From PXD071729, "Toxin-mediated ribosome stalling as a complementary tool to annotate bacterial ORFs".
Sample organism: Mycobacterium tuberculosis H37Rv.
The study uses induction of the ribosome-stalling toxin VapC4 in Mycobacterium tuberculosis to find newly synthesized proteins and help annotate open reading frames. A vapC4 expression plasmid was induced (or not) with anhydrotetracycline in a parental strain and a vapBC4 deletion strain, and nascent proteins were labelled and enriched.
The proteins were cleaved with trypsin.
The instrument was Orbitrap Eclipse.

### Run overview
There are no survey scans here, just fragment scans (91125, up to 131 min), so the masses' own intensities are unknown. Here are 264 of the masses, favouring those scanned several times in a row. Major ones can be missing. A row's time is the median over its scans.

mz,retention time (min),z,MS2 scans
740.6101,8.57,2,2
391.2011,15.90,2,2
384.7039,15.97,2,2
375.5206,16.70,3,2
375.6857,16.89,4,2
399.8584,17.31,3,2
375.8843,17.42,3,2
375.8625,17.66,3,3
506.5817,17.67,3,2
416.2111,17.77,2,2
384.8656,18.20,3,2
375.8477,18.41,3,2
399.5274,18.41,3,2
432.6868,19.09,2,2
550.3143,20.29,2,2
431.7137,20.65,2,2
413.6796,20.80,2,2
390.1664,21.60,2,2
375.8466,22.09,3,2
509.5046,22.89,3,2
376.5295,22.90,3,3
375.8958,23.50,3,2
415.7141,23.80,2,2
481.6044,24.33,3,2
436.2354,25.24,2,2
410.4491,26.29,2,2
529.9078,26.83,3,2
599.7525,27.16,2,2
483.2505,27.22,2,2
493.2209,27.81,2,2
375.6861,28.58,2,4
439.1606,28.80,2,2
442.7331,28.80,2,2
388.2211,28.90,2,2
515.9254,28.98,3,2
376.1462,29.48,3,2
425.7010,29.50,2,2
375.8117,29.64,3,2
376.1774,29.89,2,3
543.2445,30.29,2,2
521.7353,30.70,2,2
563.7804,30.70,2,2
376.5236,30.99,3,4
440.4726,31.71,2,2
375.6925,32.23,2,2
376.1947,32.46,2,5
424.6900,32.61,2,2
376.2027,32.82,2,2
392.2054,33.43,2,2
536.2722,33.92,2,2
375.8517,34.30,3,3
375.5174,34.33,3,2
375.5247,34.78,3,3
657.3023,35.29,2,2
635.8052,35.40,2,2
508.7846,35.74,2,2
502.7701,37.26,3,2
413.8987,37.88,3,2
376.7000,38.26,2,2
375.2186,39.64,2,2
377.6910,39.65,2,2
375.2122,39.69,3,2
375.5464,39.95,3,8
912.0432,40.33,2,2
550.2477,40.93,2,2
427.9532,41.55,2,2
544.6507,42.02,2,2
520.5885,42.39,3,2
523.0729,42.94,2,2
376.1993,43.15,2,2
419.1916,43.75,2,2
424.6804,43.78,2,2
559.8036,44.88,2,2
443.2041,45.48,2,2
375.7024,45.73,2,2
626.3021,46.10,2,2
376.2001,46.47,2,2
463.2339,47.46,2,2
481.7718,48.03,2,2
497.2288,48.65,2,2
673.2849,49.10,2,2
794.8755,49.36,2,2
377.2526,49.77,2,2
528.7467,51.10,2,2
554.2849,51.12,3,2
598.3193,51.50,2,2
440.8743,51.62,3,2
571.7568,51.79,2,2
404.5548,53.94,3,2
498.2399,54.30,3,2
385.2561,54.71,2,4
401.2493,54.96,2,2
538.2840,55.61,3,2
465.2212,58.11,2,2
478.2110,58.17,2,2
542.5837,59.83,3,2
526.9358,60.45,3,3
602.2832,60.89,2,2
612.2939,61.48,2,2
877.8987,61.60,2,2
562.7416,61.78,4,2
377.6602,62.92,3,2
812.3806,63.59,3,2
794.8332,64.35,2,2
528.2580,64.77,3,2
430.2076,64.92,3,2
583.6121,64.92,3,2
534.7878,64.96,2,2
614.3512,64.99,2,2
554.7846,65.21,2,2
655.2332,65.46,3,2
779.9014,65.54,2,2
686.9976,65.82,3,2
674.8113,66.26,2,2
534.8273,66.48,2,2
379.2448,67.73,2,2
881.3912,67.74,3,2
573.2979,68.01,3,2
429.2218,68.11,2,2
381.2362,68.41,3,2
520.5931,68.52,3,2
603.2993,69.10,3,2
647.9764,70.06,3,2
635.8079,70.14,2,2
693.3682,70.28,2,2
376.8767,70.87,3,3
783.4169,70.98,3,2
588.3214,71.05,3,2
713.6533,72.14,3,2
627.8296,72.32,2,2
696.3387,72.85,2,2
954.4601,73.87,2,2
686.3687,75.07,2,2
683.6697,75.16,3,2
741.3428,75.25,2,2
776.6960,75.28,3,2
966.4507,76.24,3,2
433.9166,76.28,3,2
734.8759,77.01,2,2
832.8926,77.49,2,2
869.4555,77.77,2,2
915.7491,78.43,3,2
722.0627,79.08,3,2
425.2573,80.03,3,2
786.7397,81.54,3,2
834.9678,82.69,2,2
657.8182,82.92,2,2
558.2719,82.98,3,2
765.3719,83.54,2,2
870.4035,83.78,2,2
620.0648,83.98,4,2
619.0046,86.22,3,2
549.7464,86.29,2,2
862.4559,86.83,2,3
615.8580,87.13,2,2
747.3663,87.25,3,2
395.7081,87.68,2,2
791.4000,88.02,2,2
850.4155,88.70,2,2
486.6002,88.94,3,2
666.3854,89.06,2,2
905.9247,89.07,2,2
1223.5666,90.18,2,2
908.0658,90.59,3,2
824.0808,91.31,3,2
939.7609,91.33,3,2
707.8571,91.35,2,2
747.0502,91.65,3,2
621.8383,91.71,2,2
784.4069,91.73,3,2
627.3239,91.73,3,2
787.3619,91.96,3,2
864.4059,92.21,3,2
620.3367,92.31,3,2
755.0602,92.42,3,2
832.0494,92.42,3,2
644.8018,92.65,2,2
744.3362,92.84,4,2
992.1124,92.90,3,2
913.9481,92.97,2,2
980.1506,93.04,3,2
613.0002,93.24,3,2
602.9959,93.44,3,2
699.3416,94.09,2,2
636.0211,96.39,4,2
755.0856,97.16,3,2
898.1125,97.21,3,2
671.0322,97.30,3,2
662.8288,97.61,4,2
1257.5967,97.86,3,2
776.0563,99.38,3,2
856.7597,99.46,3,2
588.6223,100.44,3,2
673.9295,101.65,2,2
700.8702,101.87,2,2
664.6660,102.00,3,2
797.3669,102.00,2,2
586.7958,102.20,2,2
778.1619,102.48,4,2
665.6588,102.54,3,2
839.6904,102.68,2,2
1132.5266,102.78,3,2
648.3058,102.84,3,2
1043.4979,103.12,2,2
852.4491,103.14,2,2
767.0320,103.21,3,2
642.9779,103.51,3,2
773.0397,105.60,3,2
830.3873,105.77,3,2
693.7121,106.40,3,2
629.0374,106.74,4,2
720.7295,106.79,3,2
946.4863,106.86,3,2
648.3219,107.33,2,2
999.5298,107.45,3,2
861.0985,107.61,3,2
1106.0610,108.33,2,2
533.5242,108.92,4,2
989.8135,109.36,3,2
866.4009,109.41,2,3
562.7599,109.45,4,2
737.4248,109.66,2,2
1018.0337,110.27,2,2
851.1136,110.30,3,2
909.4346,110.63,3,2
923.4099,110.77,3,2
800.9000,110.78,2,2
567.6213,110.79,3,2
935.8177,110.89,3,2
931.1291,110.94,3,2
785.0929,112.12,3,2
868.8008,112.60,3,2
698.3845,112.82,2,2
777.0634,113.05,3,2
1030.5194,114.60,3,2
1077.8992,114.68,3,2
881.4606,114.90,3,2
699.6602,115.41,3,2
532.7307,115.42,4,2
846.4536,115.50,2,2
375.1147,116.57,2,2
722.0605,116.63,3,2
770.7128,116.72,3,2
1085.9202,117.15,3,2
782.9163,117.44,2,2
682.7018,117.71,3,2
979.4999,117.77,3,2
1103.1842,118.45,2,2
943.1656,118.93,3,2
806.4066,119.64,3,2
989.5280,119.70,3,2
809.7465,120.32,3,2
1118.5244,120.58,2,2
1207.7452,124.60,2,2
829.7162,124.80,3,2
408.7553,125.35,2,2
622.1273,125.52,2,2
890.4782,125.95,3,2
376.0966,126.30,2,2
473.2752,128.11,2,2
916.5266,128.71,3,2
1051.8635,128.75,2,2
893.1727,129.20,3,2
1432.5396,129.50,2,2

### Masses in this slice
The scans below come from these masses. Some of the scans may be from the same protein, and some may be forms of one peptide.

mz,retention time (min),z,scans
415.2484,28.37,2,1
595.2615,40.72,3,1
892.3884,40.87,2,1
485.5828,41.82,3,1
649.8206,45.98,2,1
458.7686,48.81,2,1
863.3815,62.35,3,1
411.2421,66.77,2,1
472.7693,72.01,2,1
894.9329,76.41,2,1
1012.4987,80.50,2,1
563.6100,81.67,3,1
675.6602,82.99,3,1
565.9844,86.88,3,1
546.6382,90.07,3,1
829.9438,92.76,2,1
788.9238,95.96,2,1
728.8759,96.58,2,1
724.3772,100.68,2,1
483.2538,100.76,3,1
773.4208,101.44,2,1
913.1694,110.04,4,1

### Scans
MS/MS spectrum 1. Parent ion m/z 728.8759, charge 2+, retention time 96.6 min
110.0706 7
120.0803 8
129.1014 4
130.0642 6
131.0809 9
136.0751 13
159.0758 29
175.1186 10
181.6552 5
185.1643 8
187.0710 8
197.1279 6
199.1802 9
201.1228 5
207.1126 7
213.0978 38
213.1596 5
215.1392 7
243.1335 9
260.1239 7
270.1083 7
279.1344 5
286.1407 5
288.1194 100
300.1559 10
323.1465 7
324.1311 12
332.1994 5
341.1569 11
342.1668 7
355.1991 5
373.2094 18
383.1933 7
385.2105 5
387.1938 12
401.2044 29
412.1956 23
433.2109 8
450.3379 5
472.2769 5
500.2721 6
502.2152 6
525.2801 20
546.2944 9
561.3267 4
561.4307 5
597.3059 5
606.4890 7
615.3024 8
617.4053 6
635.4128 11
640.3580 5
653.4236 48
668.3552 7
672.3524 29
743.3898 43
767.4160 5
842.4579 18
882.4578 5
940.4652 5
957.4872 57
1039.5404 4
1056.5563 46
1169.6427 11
Assigned peaks: 110.0706 = immonium H, 120.0803 = immonium F, 131.0809 = a2, 159.0758 = b2, 185.1643 = int IV-CO, 187.0710 = int GE, 213.0978 = y2, 213.1596 = int IV, 215.1392 = int EI-CO, 243.1335 = int EI, 260.1239 = a3, 270.1083 = b3-H2O, 286.1407 = int DVA, 288.1194 = b3, 300.1559 = int GEI, 323.1465 = y3-H2O, 324.1311 = y3-NH3, 332.1994 = int AFL, 341.1569 = y3, 373.2094 = a4, 383.1933 = b4-H2O, 385.2105 = int VDVA, 401.2044 = b4, 412.1956 = y4, 433.2109 = int DVAF, 472.2769 = a5, 500.2721 = b5, 525.2801 = y5, 615.3024 = b6, 672.3524 = y6, 743.3898 = y7, 842.4579 = y8, 940.4652 = y9-NH3, 957.4872 = y9, 1039.5404 = y10-NH3, 1056.5563 = y10, 1169.6427 = y11
Likeliest peptide: TGEIVDVAFLAQHG 99%
Protein: Molybdopterin molybdenumtransferase 1 (moeA1, P9WJQ7)

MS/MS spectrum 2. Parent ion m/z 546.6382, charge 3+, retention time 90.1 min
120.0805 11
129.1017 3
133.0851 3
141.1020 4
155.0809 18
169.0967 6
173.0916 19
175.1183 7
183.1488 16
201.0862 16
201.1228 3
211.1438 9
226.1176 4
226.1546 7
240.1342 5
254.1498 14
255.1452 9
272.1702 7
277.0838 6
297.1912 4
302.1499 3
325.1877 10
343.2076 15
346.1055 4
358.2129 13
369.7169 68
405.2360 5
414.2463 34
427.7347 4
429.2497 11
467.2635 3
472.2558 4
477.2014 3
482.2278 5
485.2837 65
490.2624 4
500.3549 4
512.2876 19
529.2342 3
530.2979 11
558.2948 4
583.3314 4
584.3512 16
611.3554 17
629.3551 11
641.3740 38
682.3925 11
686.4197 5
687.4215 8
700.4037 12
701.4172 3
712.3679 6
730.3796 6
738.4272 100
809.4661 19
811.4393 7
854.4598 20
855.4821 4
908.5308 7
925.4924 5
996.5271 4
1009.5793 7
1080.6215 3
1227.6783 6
Assigned peaks: 120.0805 = immonium F, 141.1020 = int AP-CO, 155.0809 = int PG, 169.0967 = int AP, 173.0916 = a2, 175.1183 = y1, 183.1488 = int PI-CO, 201.0862 = b2, 201.1228 = int TV, 211.1438 = int PI, 226.1176 = int APG, 240.1342 = int AAP, 254.1498 = int PGV, 255.1452 = y2-NH3, 272.1702 = y2, 325.1877 = int VAPG, 343.2076 = y3, 358.2129 = int PIF, 369.7169 = y8 2+, 405.2360 = y9 2+, 414.2463 = y4, 429.2497 = int PIFA, 467.2635 = int PGVAAA, 485.2837 = y5, 530.2979 = a5, 558.2948 = b5, 584.3512 = y6, 641.3740 = y7, 712.3679 = b7-H2O, 730.3796 = b7, 738.4272 = y8, 809.4661 = y9, 811.4393 = b8-H2O, 908.5308 = y10, 1009.5793 = y11, 1080.6215 = y12, 1227.6783 = y13
Likeliest peptide: AEPIFATVAPGVAAAPR 99%
Protein: Probable 6-phosphogluconate dehydrogenase,decarboxylating Gnd2 (gnd2, O06574)

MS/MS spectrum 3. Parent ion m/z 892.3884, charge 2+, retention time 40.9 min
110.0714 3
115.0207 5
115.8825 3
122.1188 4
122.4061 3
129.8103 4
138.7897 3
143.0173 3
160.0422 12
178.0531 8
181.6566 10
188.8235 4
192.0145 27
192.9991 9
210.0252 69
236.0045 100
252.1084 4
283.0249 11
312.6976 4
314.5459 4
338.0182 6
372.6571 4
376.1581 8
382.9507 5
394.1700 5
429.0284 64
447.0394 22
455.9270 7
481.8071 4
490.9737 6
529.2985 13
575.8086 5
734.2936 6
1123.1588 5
Assigned peaks: 110.0714 = immonium H, 252.1084 = b3, 529.2985 = y5, 734.2936 = b13 2+
Likeliest peptide: GGHDC[+57.0215]VVYDHDPDAVK 60%
Protein: Probable 6-phosphogluconate dehydrogenase,decarboxylating Gnd2 (gnd2, O06574), if the peptide is right

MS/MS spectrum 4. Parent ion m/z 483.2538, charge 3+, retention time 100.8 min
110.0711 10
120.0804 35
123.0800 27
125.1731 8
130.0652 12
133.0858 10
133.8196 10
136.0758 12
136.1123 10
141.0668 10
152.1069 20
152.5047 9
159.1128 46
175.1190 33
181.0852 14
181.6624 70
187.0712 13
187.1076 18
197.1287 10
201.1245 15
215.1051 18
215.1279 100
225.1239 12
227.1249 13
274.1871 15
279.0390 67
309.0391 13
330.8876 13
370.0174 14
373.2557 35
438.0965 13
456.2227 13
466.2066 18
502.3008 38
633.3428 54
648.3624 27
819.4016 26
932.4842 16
Assigned peaks: 159.1128 = a2, 175.1190 = y1, 187.1076 = b2, 274.1871 = y2, 373.2557 = y3, 502.3008 = y4, 633.3428 = y5, 819.4016 = y7, 932.4842 = y8
Likeliest peptide: SVLSELGEMEVVR 99%
Protein: Molybdopterin molybdenumtransferase 1 (moeA1, P9WJQ7)

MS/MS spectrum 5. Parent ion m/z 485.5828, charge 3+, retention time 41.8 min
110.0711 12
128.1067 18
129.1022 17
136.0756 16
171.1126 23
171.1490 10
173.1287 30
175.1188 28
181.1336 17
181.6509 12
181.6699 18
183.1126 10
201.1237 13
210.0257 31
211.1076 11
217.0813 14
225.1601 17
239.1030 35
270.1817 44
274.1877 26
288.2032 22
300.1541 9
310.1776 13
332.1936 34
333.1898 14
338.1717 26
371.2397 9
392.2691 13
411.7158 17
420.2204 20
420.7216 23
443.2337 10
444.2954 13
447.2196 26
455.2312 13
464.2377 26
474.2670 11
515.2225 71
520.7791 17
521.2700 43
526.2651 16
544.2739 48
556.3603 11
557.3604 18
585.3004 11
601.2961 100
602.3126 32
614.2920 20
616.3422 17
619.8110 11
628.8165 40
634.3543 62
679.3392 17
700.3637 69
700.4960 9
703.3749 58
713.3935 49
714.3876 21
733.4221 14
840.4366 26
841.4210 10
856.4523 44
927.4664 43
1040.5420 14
Assigned peaks: 175.1188 = y1, 274.1877 = y2, 444.2954 = y4, 515.2225 = b5, 614.2920 = b6, 616.3422 = y6, 713.3935 = y7
Likeliest peptide: RAGDDVQPGDVAVR 90%
Protein: Molybdopterin molybdenumtransferase 1 (moeA1, P9WJQ7)
Probably mixed in: VTSELSHTQGELR/3 at m/z 486.25, with 201.1237 = b2, 288.2032 = y2, 474.2670 = y4, 703.3749 = y6, 840.4366 = y7, 927.4664 = y8

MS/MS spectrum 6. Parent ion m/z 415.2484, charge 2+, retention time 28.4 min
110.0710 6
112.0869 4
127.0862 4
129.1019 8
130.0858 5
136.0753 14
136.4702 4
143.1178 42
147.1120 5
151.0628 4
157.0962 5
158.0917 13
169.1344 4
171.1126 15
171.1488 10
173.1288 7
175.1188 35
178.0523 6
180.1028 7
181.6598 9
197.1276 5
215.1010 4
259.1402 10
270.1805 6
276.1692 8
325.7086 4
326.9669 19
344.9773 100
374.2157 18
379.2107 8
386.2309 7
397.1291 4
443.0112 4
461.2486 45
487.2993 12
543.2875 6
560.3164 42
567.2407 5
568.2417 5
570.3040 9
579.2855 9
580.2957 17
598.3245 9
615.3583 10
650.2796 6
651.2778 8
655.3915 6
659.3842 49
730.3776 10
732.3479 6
Assigned peaks: 112.0869 = immonium R-NH3, 129.1019 = int VG-CO, 143.1178 = a2, 157.0962 = int VG, 158.0917 = y1-NH3, 171.1126 = b2, 175.1188 = y1, 259.1402 = y2-NH3, 270.1805 = b3, 276.1692 = y2, 461.2486 = y4, 543.2875 = y5-NH3, 560.3164 = y5, 659.3842 = y6
Likeliest peptide: AVVVGQTR 99%
Protein: Probable membrane bound polyketide synthase Pks6 (pks6, O86335)

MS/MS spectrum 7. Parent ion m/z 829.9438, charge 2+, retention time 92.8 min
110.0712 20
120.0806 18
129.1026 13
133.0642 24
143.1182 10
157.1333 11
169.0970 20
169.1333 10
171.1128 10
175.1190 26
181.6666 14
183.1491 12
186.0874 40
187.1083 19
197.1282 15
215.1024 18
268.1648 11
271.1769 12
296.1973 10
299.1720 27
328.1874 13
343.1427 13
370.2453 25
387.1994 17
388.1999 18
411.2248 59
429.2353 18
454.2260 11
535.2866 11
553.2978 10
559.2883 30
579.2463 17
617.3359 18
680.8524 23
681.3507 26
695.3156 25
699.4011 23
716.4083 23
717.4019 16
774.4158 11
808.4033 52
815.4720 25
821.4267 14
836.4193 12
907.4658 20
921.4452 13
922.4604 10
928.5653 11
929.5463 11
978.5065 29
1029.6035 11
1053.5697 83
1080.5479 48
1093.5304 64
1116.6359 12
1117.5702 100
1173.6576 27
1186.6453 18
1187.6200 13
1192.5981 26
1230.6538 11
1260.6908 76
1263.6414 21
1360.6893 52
Assigned peaks: 175.1190 = y1, 187.1083 = a2, 215.1024 = b2, 328.1874 = b3, 411.2248 = b4-H2O, 429.2353 = b4, 559.2883 = y11 2+, 774.4158 = y8, 821.4267 = parent-NH3 2+, 921.4452 = y9, 1053.5697 = y11-CH4SO, 1117.5702 = y11, 1230.6538 = y12
Likeliest peptide: DVLTLPVM[+15.9949]GTIEAGAR 99%
Protein: Molybdopterin molybdenumtransferase 1 (moeA1, P9WJQ7)
Probably mixed in: GLAGVSGSTLVVNLAGSR/2 at m/z 829.47, with 171.1128 = b2, 299.1720 = b4, 617.3359 = y6, 716.4083 = y7, 815.4720 = y8, 928.5653 = y9, 1029.6035 = y10, 1116.6359 = y11, 1173.6576 = y12, 1260.6908 = y13

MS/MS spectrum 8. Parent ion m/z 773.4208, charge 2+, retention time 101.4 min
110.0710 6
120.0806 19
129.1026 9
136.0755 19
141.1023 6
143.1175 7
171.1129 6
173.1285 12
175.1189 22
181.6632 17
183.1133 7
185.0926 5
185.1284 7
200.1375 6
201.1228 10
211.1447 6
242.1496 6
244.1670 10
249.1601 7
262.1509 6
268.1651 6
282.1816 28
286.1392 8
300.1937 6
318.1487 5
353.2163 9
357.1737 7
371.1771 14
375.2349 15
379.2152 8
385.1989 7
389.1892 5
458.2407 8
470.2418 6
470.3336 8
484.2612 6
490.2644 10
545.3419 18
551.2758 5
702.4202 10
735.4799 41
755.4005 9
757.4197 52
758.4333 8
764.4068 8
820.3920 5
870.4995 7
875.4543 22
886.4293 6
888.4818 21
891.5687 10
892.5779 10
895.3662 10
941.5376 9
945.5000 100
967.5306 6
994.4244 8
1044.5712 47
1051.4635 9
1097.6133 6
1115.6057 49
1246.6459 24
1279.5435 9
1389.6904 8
Assigned peaks: 143.1175 = int AV-CO, 171.1129 = int AV, 173.1285 = a2, 175.1189 = y1, 183.1133 = b2-H2O, 201.1228 = b2, 262.1509 = y2, 282.1816 = b3-H2O, 300.1937 = b3, 318.1487 = int SVM, 375.2349 = y3, 484.2612 = b5-H2O, 490.2644 = y4, 702.4202 = y6, 764.4068 = parent-H2O 2+, 888.4818 = y8, 945.5000 = y9, 1044.5712 = y10, 1115.6057 = y11, 1246.6459 = y12
Likeliest peptide: LSVMAVGGELVDISR 99%
Protein: Molybdopterin molybdenumtransferase 1 (moeA1, P9WJQ7)

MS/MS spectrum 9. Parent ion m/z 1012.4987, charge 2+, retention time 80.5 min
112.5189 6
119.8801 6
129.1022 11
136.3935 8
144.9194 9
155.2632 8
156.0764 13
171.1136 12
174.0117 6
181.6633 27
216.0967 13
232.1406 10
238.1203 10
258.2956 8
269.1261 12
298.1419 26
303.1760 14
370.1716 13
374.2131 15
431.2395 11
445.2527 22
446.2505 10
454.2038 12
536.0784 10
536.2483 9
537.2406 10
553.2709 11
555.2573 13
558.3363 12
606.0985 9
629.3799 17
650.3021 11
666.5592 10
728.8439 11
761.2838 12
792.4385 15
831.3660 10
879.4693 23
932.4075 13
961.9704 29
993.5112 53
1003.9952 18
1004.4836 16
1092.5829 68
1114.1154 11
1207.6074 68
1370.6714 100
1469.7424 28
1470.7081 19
Assigned peaks: 171.1136 = a2, 232.1406 = y2, 238.1203 = b3-H2O, 269.1261 = int PGN, 303.1760 = y3, 370.1716 = b4, 374.2131 = y4, 445.2527 = y5, 454.2038 = int PGNGQ, 537.2406 = b6-H2O, 553.2709 = int PGNGQV, 555.2573 = b6, 558.3363 = y6, 629.3799 = y7, 792.4385 = y8, 879.4693 = y9, 932.4075 = b9, 961.9704 = y19 2+, 993.5112 = y10, 1003.9952 = parent-NH3 2+, 1092.5829 = y11, 1207.6074 = y12, 1370.6714 = y13, 1469.7424 = y14
Likeliest peptide: TPGNGQVYDVNSYALAAAGR 99%
Protein: Molybdopterin molybdenumtransferase 1 (moeA1, P9WJQ7)

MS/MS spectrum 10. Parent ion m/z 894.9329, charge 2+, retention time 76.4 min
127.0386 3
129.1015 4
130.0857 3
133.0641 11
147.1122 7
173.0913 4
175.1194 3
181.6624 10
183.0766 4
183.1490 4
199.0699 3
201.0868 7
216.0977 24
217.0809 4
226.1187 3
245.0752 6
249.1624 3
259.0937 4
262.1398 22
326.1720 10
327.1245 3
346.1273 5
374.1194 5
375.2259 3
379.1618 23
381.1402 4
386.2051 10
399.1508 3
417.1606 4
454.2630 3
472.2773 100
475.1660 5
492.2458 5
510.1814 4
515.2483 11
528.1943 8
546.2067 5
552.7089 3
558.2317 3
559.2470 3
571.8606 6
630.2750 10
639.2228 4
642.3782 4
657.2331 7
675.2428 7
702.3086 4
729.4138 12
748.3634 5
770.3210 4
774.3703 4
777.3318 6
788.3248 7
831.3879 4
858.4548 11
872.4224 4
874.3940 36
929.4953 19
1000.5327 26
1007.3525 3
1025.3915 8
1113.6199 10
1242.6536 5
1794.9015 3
Assigned peaks: no ion series assigned
Likeliest peptide: no reliable match

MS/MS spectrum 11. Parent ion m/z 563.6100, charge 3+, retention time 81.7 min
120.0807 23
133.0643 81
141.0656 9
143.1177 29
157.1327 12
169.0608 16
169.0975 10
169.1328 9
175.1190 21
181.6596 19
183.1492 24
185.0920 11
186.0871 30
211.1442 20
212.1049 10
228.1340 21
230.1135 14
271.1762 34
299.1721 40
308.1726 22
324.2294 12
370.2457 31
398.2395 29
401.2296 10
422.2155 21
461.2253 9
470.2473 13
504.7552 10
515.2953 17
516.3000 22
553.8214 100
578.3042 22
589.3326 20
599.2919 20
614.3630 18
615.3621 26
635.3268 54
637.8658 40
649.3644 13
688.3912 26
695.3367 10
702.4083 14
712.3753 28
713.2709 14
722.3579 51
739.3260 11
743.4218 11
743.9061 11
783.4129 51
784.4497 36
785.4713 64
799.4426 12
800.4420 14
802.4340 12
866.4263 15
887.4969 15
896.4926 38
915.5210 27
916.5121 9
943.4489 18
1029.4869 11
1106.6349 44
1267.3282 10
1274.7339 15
Assigned peaks: 143.1177 = a2, 175.1190 = y1, 308.1726 = b3, 422.2155 = y3, 461.2253 = y13 3+, 578.3042 = y5, 635.3268 = y6, 649.3644 = b6, 722.3579 = y7, 866.4263 = b8
Likeliest peptide: GIHLLDC[+57.0215]GTSGGVW[+3.9949]GR 85%
Protein: Probable 6-phosphogluconate dehydrogenase,decarboxylating Gnd2 (gnd2, O06574)

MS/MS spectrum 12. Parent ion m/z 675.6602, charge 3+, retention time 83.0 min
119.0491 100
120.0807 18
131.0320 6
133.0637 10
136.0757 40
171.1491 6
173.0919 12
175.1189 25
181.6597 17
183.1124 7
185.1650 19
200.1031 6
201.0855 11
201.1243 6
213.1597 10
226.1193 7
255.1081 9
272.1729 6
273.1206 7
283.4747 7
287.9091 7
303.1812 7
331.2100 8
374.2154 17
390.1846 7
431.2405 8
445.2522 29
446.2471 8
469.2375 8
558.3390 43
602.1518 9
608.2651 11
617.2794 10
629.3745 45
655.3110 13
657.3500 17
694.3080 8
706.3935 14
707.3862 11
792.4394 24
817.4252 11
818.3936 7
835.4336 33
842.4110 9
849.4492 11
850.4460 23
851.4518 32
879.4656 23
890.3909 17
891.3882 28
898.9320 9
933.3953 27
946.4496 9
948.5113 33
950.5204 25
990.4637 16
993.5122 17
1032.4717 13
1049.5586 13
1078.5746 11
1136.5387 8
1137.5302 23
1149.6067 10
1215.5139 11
Relative to scan 9, this peptide measures about 0.98 Da heavier. Shared peaks include scan 9's y3, y4, y5, y6, y7, y8, y9 and y10. Moved by the same mass: scan 9's b9 to 933.3953.
Assigned peaks: 136.0757 = immonium Y, 175.1189 = y1, 200.1031 = int AAG, 303.1812 = y3, 374.2154 = y4, 445.2522 = y5, 558.3390 = y6, 629.3745 = y7, 655.3110 = b7, 792.4394 = y8, 879.4656 = y9, 933.3953 = b9, 993.5122 = y10, 1032.4717 = b10, 1215.5139 = b12-H2O
Likeliest peptide: TPGN[+0.9840]GQVYDVNSYALAAAGR 85%
Protein: Molybdopterin molybdenumtransferase 1 (moeA1, P9WJQ7)

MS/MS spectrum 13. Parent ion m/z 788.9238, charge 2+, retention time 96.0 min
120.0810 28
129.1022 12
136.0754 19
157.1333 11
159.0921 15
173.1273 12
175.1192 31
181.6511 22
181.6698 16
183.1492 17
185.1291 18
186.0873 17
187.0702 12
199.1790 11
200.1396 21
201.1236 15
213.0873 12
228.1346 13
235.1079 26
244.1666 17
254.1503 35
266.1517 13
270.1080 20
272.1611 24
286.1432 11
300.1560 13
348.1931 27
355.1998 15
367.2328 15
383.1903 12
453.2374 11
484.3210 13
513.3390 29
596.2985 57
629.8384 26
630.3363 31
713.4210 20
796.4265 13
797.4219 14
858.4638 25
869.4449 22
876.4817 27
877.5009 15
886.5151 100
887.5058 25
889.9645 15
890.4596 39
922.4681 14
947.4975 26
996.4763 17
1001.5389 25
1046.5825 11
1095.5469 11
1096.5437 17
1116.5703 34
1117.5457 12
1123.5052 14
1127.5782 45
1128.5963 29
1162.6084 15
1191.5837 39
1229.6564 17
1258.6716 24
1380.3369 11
Assigned peaks: 136.0754 = immonium Y, 175.1192 = y1, 235.1079 = b2, 348.1931 = b3, 484.3210 = y4, 886.5151 = y8, 1001.5389 = y9, 1116.5703 = y10, 1229.6564 = y11
Likeliest peptide: YALIDDPYAAPLVR 99%
Protein: Putative S-adenosyl-L-methionine-dependent methyltransferase Rv0830 (Rv0830, P9WFI3)
Probably mixed in: FGIPDGLYAEPVAVK/2 at m/z 788.43, with 513.3390 = y5, 713.4210 = y7, 876.4817 = y8, 1046.5825 = y10, 1258.6716 = y12

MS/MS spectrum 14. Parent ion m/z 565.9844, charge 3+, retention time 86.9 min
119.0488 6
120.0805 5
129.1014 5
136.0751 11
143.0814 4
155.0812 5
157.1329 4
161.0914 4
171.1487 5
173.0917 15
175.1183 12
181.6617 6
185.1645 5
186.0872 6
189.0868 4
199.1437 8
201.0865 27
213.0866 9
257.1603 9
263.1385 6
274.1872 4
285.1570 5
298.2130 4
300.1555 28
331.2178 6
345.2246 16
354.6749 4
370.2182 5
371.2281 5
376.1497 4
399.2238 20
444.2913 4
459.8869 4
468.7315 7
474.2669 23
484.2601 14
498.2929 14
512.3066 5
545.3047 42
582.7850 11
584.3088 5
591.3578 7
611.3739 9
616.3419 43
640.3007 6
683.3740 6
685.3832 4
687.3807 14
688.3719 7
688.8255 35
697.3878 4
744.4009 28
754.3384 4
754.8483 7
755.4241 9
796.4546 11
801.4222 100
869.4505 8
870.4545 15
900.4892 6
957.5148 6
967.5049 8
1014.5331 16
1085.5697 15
Assigned peaks: 143.0814 = int AA, 171.1487 = int VV-CO, 173.0917 = a2, 175.1183 = y1, 186.0872 = int AGG, 199.1437 = int VV, 201.0865 = b2, 257.1603 = y2-NH3, 274.1872 = y2, 285.1570 = int AGGV, 298.2130 = int VVV, 300.1555 = b3, 345.2246 = y3, 371.2281 = a4, 399.2238 = b4, 474.2669 = y4, 498.2929 = b5, 545.3047 = y5, 611.3739 = b6, 616.3419 = y6, 687.3807 = y7, 744.4009 = y8, 796.4546 = b9, 801.4222 = y9, 900.4892 = y10, 957.5148 = y11, 1014.5331 = y12, 1085.5697 = y13
Likeliest peptide: AEVVVIAGGVGGAAAEAVR 99%
Protein: Molybdopterin molybdenumtransferase 1 (moeA1, P9WJQ7)
Probably mixed in: YPDYFIVGR/2 at m/z 565.29, with 376.1497 = b3, 444.2913 = y4, 591.3578 = y5, 869.4505 = y7

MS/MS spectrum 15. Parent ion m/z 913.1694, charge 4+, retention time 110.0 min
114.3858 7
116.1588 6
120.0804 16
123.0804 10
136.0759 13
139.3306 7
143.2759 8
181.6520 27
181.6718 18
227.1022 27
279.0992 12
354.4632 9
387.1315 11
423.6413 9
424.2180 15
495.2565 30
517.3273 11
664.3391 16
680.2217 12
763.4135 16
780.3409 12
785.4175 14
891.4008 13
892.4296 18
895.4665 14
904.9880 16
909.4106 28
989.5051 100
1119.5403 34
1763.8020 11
Assigned peaks: 120.0804 = immonium F, 136.0759 = immonium Y, 227.1022 = int PE, 279.0992 = int YD, 387.1315 = int PEC[+57.0215], 495.2565 = y8 2+, 664.3391 = y5, 763.4135 = y6, 891.4008 = b9-H2O, 909.4106 = b9, 989.5051 = y8, 1119.5403 = b11
Likeliest peptide: VQHGDAETAPLPNPEC[+57.0215]YQYDFDIPEVAEVW[+3.9949]R 35%
Protein: Probable 6-phosphogluconate dehydrogenase,decarboxylating Gnd2 (gnd2, O06574), if the peptide is right

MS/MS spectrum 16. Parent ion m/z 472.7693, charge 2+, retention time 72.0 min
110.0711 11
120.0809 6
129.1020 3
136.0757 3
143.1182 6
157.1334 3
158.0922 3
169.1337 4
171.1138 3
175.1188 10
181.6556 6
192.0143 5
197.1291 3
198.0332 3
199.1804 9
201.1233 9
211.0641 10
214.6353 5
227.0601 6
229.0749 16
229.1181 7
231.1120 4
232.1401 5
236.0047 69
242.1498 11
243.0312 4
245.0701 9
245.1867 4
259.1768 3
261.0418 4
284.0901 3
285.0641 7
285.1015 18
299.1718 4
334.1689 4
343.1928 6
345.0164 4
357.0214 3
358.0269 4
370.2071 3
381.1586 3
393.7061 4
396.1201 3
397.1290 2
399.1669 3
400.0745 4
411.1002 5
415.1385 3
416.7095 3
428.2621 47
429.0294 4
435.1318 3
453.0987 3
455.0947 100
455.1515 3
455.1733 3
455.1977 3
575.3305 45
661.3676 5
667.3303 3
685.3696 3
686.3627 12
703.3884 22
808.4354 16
Assigned peaks: 158.0922 = y1-NH3, 175.1188 = y1, 232.1401 = y2, 242.1498 = b2, 299.1718 = b3, 686.3627 = y7-NH3, 703.3884 = y7
Likeliest peptide: QLGMIGLGR 90%
Protein: Probable 6-phosphogluconate dehydrogenase,decarboxylating Gnd2 (gnd2, O06574)

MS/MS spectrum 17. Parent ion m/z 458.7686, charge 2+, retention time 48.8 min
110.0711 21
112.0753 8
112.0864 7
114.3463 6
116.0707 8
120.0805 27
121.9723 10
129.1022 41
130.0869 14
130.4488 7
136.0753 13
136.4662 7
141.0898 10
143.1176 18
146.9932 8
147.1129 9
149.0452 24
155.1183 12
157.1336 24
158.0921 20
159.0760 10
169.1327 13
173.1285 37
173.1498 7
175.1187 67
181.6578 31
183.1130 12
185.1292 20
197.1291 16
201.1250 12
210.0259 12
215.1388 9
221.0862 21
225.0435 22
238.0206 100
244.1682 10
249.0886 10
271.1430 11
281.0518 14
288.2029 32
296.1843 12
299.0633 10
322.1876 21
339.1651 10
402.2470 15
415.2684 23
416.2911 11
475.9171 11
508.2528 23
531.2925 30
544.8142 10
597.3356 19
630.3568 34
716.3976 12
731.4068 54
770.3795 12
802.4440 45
Assigned peaks: 112.0864 = immonium R-NH3, 157.1336 = a2, 158.0921 = y1-NH3, 175.1187 = y1, 185.1292 = b2, 288.2029 = y2, 402.2470 = y3, 531.2925 = y4, 630.3568 = y5, 731.4068 = y6, 802.4440 = y7
Likeliest peptide: IATVENLR as its M+1 isotope 99%
Protein: Probable membrane bound polyketide synthase Pks6 (pks6, O86335)

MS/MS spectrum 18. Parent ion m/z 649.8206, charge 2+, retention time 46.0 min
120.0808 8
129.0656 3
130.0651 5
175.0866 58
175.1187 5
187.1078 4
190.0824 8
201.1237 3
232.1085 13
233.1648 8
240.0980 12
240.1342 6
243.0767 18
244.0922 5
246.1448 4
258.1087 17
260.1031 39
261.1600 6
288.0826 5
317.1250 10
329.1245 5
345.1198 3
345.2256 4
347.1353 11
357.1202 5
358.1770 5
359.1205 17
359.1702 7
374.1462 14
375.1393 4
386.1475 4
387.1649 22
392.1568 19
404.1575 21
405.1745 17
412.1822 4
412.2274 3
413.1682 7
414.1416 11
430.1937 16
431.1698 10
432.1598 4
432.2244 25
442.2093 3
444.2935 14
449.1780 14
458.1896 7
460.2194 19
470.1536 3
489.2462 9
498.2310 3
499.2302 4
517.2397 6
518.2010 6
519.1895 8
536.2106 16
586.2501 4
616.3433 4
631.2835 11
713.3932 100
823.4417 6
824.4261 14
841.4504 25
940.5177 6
Relative to scan 5, this peptide measures about 156.10 Da lighter. Recurring here: scan 5's y1, y4, y6 and y7. Moved by the same mass: that scan's b5 to 359.1205 (b4 here), b6 to 458.1896 (b5 here).
Assigned peaks: 129.0656 = b2, 175.1187 = y1, 244.0922 = b3, 288.0826 = int GDD, 345.2256 = y3, 359.1205 = b4, 412.2274 = y8-H2O 2+, 430.1937 = a5, 444.2935 = y4, 458.1896 = b5, 586.2501 = b6, 616.3433 = y6, 713.3932 = y7, 823.4417 = y8-H2O, 824.4261 = y8-NH3, 841.4504 = y8, 940.5177 = y9
Likeliest peptide: AGDDVQPGDVAVR 99%
Protein: Molybdopterin molybdenumtransferase 1 (moeA1, P9WJQ7)

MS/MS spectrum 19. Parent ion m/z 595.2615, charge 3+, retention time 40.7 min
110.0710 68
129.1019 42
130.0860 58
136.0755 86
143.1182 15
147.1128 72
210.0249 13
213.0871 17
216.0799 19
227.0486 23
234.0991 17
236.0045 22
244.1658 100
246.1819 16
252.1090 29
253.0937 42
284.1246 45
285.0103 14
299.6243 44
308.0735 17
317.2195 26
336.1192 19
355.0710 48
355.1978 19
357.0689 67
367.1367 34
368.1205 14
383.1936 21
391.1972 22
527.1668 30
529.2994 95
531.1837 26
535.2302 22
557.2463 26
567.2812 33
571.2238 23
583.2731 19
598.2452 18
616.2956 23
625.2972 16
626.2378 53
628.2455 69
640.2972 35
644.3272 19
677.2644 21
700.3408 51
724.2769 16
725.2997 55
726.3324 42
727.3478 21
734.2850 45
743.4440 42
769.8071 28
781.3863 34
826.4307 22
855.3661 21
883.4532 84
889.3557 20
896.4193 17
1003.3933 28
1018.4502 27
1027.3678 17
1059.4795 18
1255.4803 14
Assigned peaks: 110.0710 = immonium H, 129.1019 = y1-H2O, 130.0860 = y1-NH3, 136.0755 = immonium Y, 147.1128 = y1, 213.0871 = int DP, 234.0991 = b3-H2O, 246.1819 = y2, 252.1090 = b3, 253.0937 = int HD, 284.1246 = int PDA, 317.2195 = y3, 367.1367 = b4, 368.1205 = int DHD, 383.1936 = int PDAV, 391.1972 = y7 2+, 527.1668 = b5, 529.2994 = y5, 531.1837 = int YDHD, 557.2463 = y14 3+, 598.2452 = a6, 626.2378 = b6, 628.2455 = b11 2+, 644.3272 = y6, 725.2997 = b7, 734.2850 = b13 2+, 769.8071 = b14 2+, 781.3863 = y7, 855.3661 = y15-NH3 2+, 896.4193 = y8, 1003.3933 = b9, 1059.4795 = y9, 1255.4803 = b11
Likeliest peptide: GGHDC[+57.0215]VVYDHDPDAVK 99%
Protein: Probable 6-phosphogluconate dehydrogenase,decarboxylating Gnd2 (gnd2, O06574)

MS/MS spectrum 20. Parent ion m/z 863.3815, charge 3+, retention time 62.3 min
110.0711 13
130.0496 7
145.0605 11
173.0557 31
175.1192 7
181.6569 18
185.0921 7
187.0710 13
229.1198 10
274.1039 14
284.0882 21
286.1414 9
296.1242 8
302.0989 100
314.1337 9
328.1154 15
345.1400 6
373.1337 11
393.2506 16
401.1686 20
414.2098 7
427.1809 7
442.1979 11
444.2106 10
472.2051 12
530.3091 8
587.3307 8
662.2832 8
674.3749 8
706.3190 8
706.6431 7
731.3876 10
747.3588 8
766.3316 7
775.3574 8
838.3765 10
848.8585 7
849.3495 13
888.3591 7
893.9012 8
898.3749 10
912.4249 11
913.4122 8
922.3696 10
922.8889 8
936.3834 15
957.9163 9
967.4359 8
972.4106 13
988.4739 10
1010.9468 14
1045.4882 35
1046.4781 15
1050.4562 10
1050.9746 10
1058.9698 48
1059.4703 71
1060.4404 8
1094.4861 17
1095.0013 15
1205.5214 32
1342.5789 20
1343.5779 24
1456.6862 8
Assigned peaks: 110.0711 = immonium H, 145.0605 = a2, 173.0557 = b2, 185.0921 = int PS, 187.0710 = int GE, 229.1198 = int EV, 274.1039 = a3, 284.0882 = b3-H2O, 286.1414 = int GEV, 296.1242 = int PSE-H2O, 302.0989 = b3, 314.1337 = int PSE, 345.1400 = int SEQ, 393.2506 = y3, 401.1686 = b4, 444.2106 = a5, 472.2051 = b5, 530.3091 = y4, 587.3307 = y5, 662.2832 = int PSEQGY, 731.3876 = y7, 838.3765 = y15 2+, 893.9012 = y16-NH3 2+, 957.9163 = y17-H2O 2+, 988.4739 = y9, 1045.4882 = y10, 1050.4562 = y19-NH3 2+, 1058.9698 = y19 2+, 1059.4703 = y19 2+ 13C, 1094.4861 = y20 2+, 1205.5214 = y11, 1342.5789 = y12, 1343.5779 = y12 13C
Likeliest peptide: DGEVAPSEQGYLHC[+57.0215]GPC[+57.0215]GSGHFVK 99%
Protein: Probable 6-phosphogluconate dehydrogenase,decarboxylating Gnd2 (gnd2, O06574)

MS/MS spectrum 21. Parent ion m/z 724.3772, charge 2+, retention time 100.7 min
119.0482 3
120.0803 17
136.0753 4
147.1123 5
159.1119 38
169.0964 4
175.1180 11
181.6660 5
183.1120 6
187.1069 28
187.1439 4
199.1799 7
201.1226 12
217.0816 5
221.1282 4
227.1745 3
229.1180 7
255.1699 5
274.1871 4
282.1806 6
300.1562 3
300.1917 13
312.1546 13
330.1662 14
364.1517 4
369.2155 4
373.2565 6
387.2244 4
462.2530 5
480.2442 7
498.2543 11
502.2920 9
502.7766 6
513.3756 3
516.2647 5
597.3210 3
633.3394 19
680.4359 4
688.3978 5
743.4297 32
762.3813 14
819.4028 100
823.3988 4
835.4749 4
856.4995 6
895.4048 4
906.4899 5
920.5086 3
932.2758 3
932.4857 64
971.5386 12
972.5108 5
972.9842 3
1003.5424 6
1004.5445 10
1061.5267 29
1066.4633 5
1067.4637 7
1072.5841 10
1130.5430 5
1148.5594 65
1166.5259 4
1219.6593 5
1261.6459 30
Same neutral mass as scan 4, in a different charge state and at about the same time. The peaks in common include scan 4's b2, y1, y2, y3, y4, y5, y7 and y8.
Assigned peaks: 159.1119 = a2, 169.0964 = b2-H2O, 175.1180 = y1, 183.1120 = int LS-H2O, 187.1069 = b2, 201.1226 = int LS, 217.0816 = int SE, 274.1871 = y2, 282.1806 = b3-H2O, 300.1562 = int ELG, 300.1917 = b3, 312.1546 = int LSE-H2O, 330.1662 = int LSE, 369.2155 = b4-H2O, 373.2565 = y3, 387.2244 = b4, 498.2543 = b5-H2O, 502.2920 = y4, 516.2647 = b5, 633.3394 = y5, 762.3813 = y6, 819.4028 = y7, 932.4857 = y8, 1061.5267 = y9, 1130.5430 = y10-H2O, 1148.5594 = y10, 1261.6459 = y11
Likeliest peptide: SVLSELGEMEVVR 99%
Protein: Molybdopterin molybdenumtransferase 1 (moeA1, P9WJQ7)
Probably mixed in: LDFTDLPLATVDK/2 at m/z 724.39, with 147.1123 = y1, 229.1180 = b2, 462.2530 = y4, 743.4297 = y7, 971.5386 = y9, 1072.5841 = y10, 1219.6593 = y11

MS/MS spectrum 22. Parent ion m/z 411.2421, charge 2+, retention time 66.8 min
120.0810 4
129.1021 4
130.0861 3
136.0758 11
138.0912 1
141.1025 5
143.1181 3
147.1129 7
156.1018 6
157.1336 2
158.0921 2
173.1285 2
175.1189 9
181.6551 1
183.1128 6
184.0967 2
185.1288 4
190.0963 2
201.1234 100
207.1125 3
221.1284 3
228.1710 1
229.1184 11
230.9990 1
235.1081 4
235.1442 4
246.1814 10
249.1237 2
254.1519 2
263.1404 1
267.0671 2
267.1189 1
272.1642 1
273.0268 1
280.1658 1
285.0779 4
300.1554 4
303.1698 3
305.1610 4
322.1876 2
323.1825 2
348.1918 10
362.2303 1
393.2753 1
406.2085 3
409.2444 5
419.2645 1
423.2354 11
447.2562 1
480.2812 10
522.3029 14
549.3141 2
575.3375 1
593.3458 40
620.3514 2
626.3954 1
Assigned peaks: 129.1021 = y1-H2O, 130.0861 = y1-NH3, 136.0758 = immonium Y, 147.1129 = y1, 157.1336 = int IA-CO, 185.1288 = int IA, 201.1234 = a2, 207.1125 = int AY-CO, 228.1710 = y2-H2O, 229.1184 = b2, 235.1081 = int AY, 235.1442 = int YV-CO, 246.1814 = y2, 263.1404 = int YV, 348.1918 = int IAY, 409.2444 = y3, 480.2812 = y4
Likeliest peptide: DIIAYVK 98%
Protein: Cytochrome bc1 complex cytochrome c subunit (qcrC, P9WP35)

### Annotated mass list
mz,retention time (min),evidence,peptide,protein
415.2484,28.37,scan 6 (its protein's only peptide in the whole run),AVVVGQTR,pks6 (rests on one peptide)
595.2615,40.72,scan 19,GGHDC[+57.0215]VVYDHDPDAVK,gnd2
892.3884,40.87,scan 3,GGHDC[+57.0215]VVYDHDPDAVK (uncertain),"gnd2, if the peptide is right"
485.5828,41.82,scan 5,RAGDDVQPGDVAVR,moeA1
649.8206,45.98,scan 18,AGDDVQPGDVAVR,moeA1
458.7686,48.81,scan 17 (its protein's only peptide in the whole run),IATVENLR as its M+1 isotope,pks6 (rests on one peptide)
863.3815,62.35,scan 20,DGEVAPSEQGYLHC[+57.0215]GPC[+57.0215]GSGHFVK,gnd2
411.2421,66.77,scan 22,DIIAYVK,qcrC
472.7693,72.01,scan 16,QLGMIGLGR,gnd2
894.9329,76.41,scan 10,unlabelled,-
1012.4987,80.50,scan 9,TPGNGQVYDVNSYALAAAGR,moeA1
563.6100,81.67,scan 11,GIHLLDC[+57.0215]GTSGGVW[+3.9949]GR,gnd2
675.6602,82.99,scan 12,TPGN[+0.9840]GQVYDVNSYALAAAGR,moeA1
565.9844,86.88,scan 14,AEVVVIAGGVGGAAAEAVR,moeA1
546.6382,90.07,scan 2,AEPIFATVAPGVAAAPR,gnd2
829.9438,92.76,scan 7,DVLTLPVM[+15.9949]GTIEAGAR,moeA1
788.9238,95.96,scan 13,YALIDDPYAAPLVR,Rv0830
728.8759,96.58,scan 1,TGEIVDVAFLAQHG,moeA1
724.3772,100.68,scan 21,SVLSELGEMEVVR,moeA1
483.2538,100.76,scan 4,SVLSELGEMEVVR,moeA1
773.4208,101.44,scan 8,LSVMAVGGELVDISR,moeA1
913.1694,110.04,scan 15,VQHGDAETAPLPNPEC[+57.0215]YQYDFDIPEVAEVW[+3.9949]R (only a guess),"gnd2, if the peptide is right"

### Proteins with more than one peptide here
- Scans 1, 4, 5, 7, 8, 9, 12, 14, 18 and 21: 8 peptides of Molybdopterin molybdenumtransferase 1 (moeA1, P9WJQ7). These scans cover residues 83-98, 151-164, 193-227, 257-288 and 413-426 of its 426 residues.
- Scans 2, 11, 16, 19 and 20: 5 peptides of Probable 6-phosphogluconate dehydrogenase,decarboxylating Gnd2 (gnd2, O06574). These scans cover residues 2-10, 22-37, 113-128, 146-162 and 167-190 of its 340 residues. Scans 3 and 15 may belong here too.
- Scans 6 and 17: 2 peptides of Probable membrane bound polyketide synthase Pks6 (pks6, O86335). These scans cover residues 594-601 and 1342-1349 of its 1402 residues.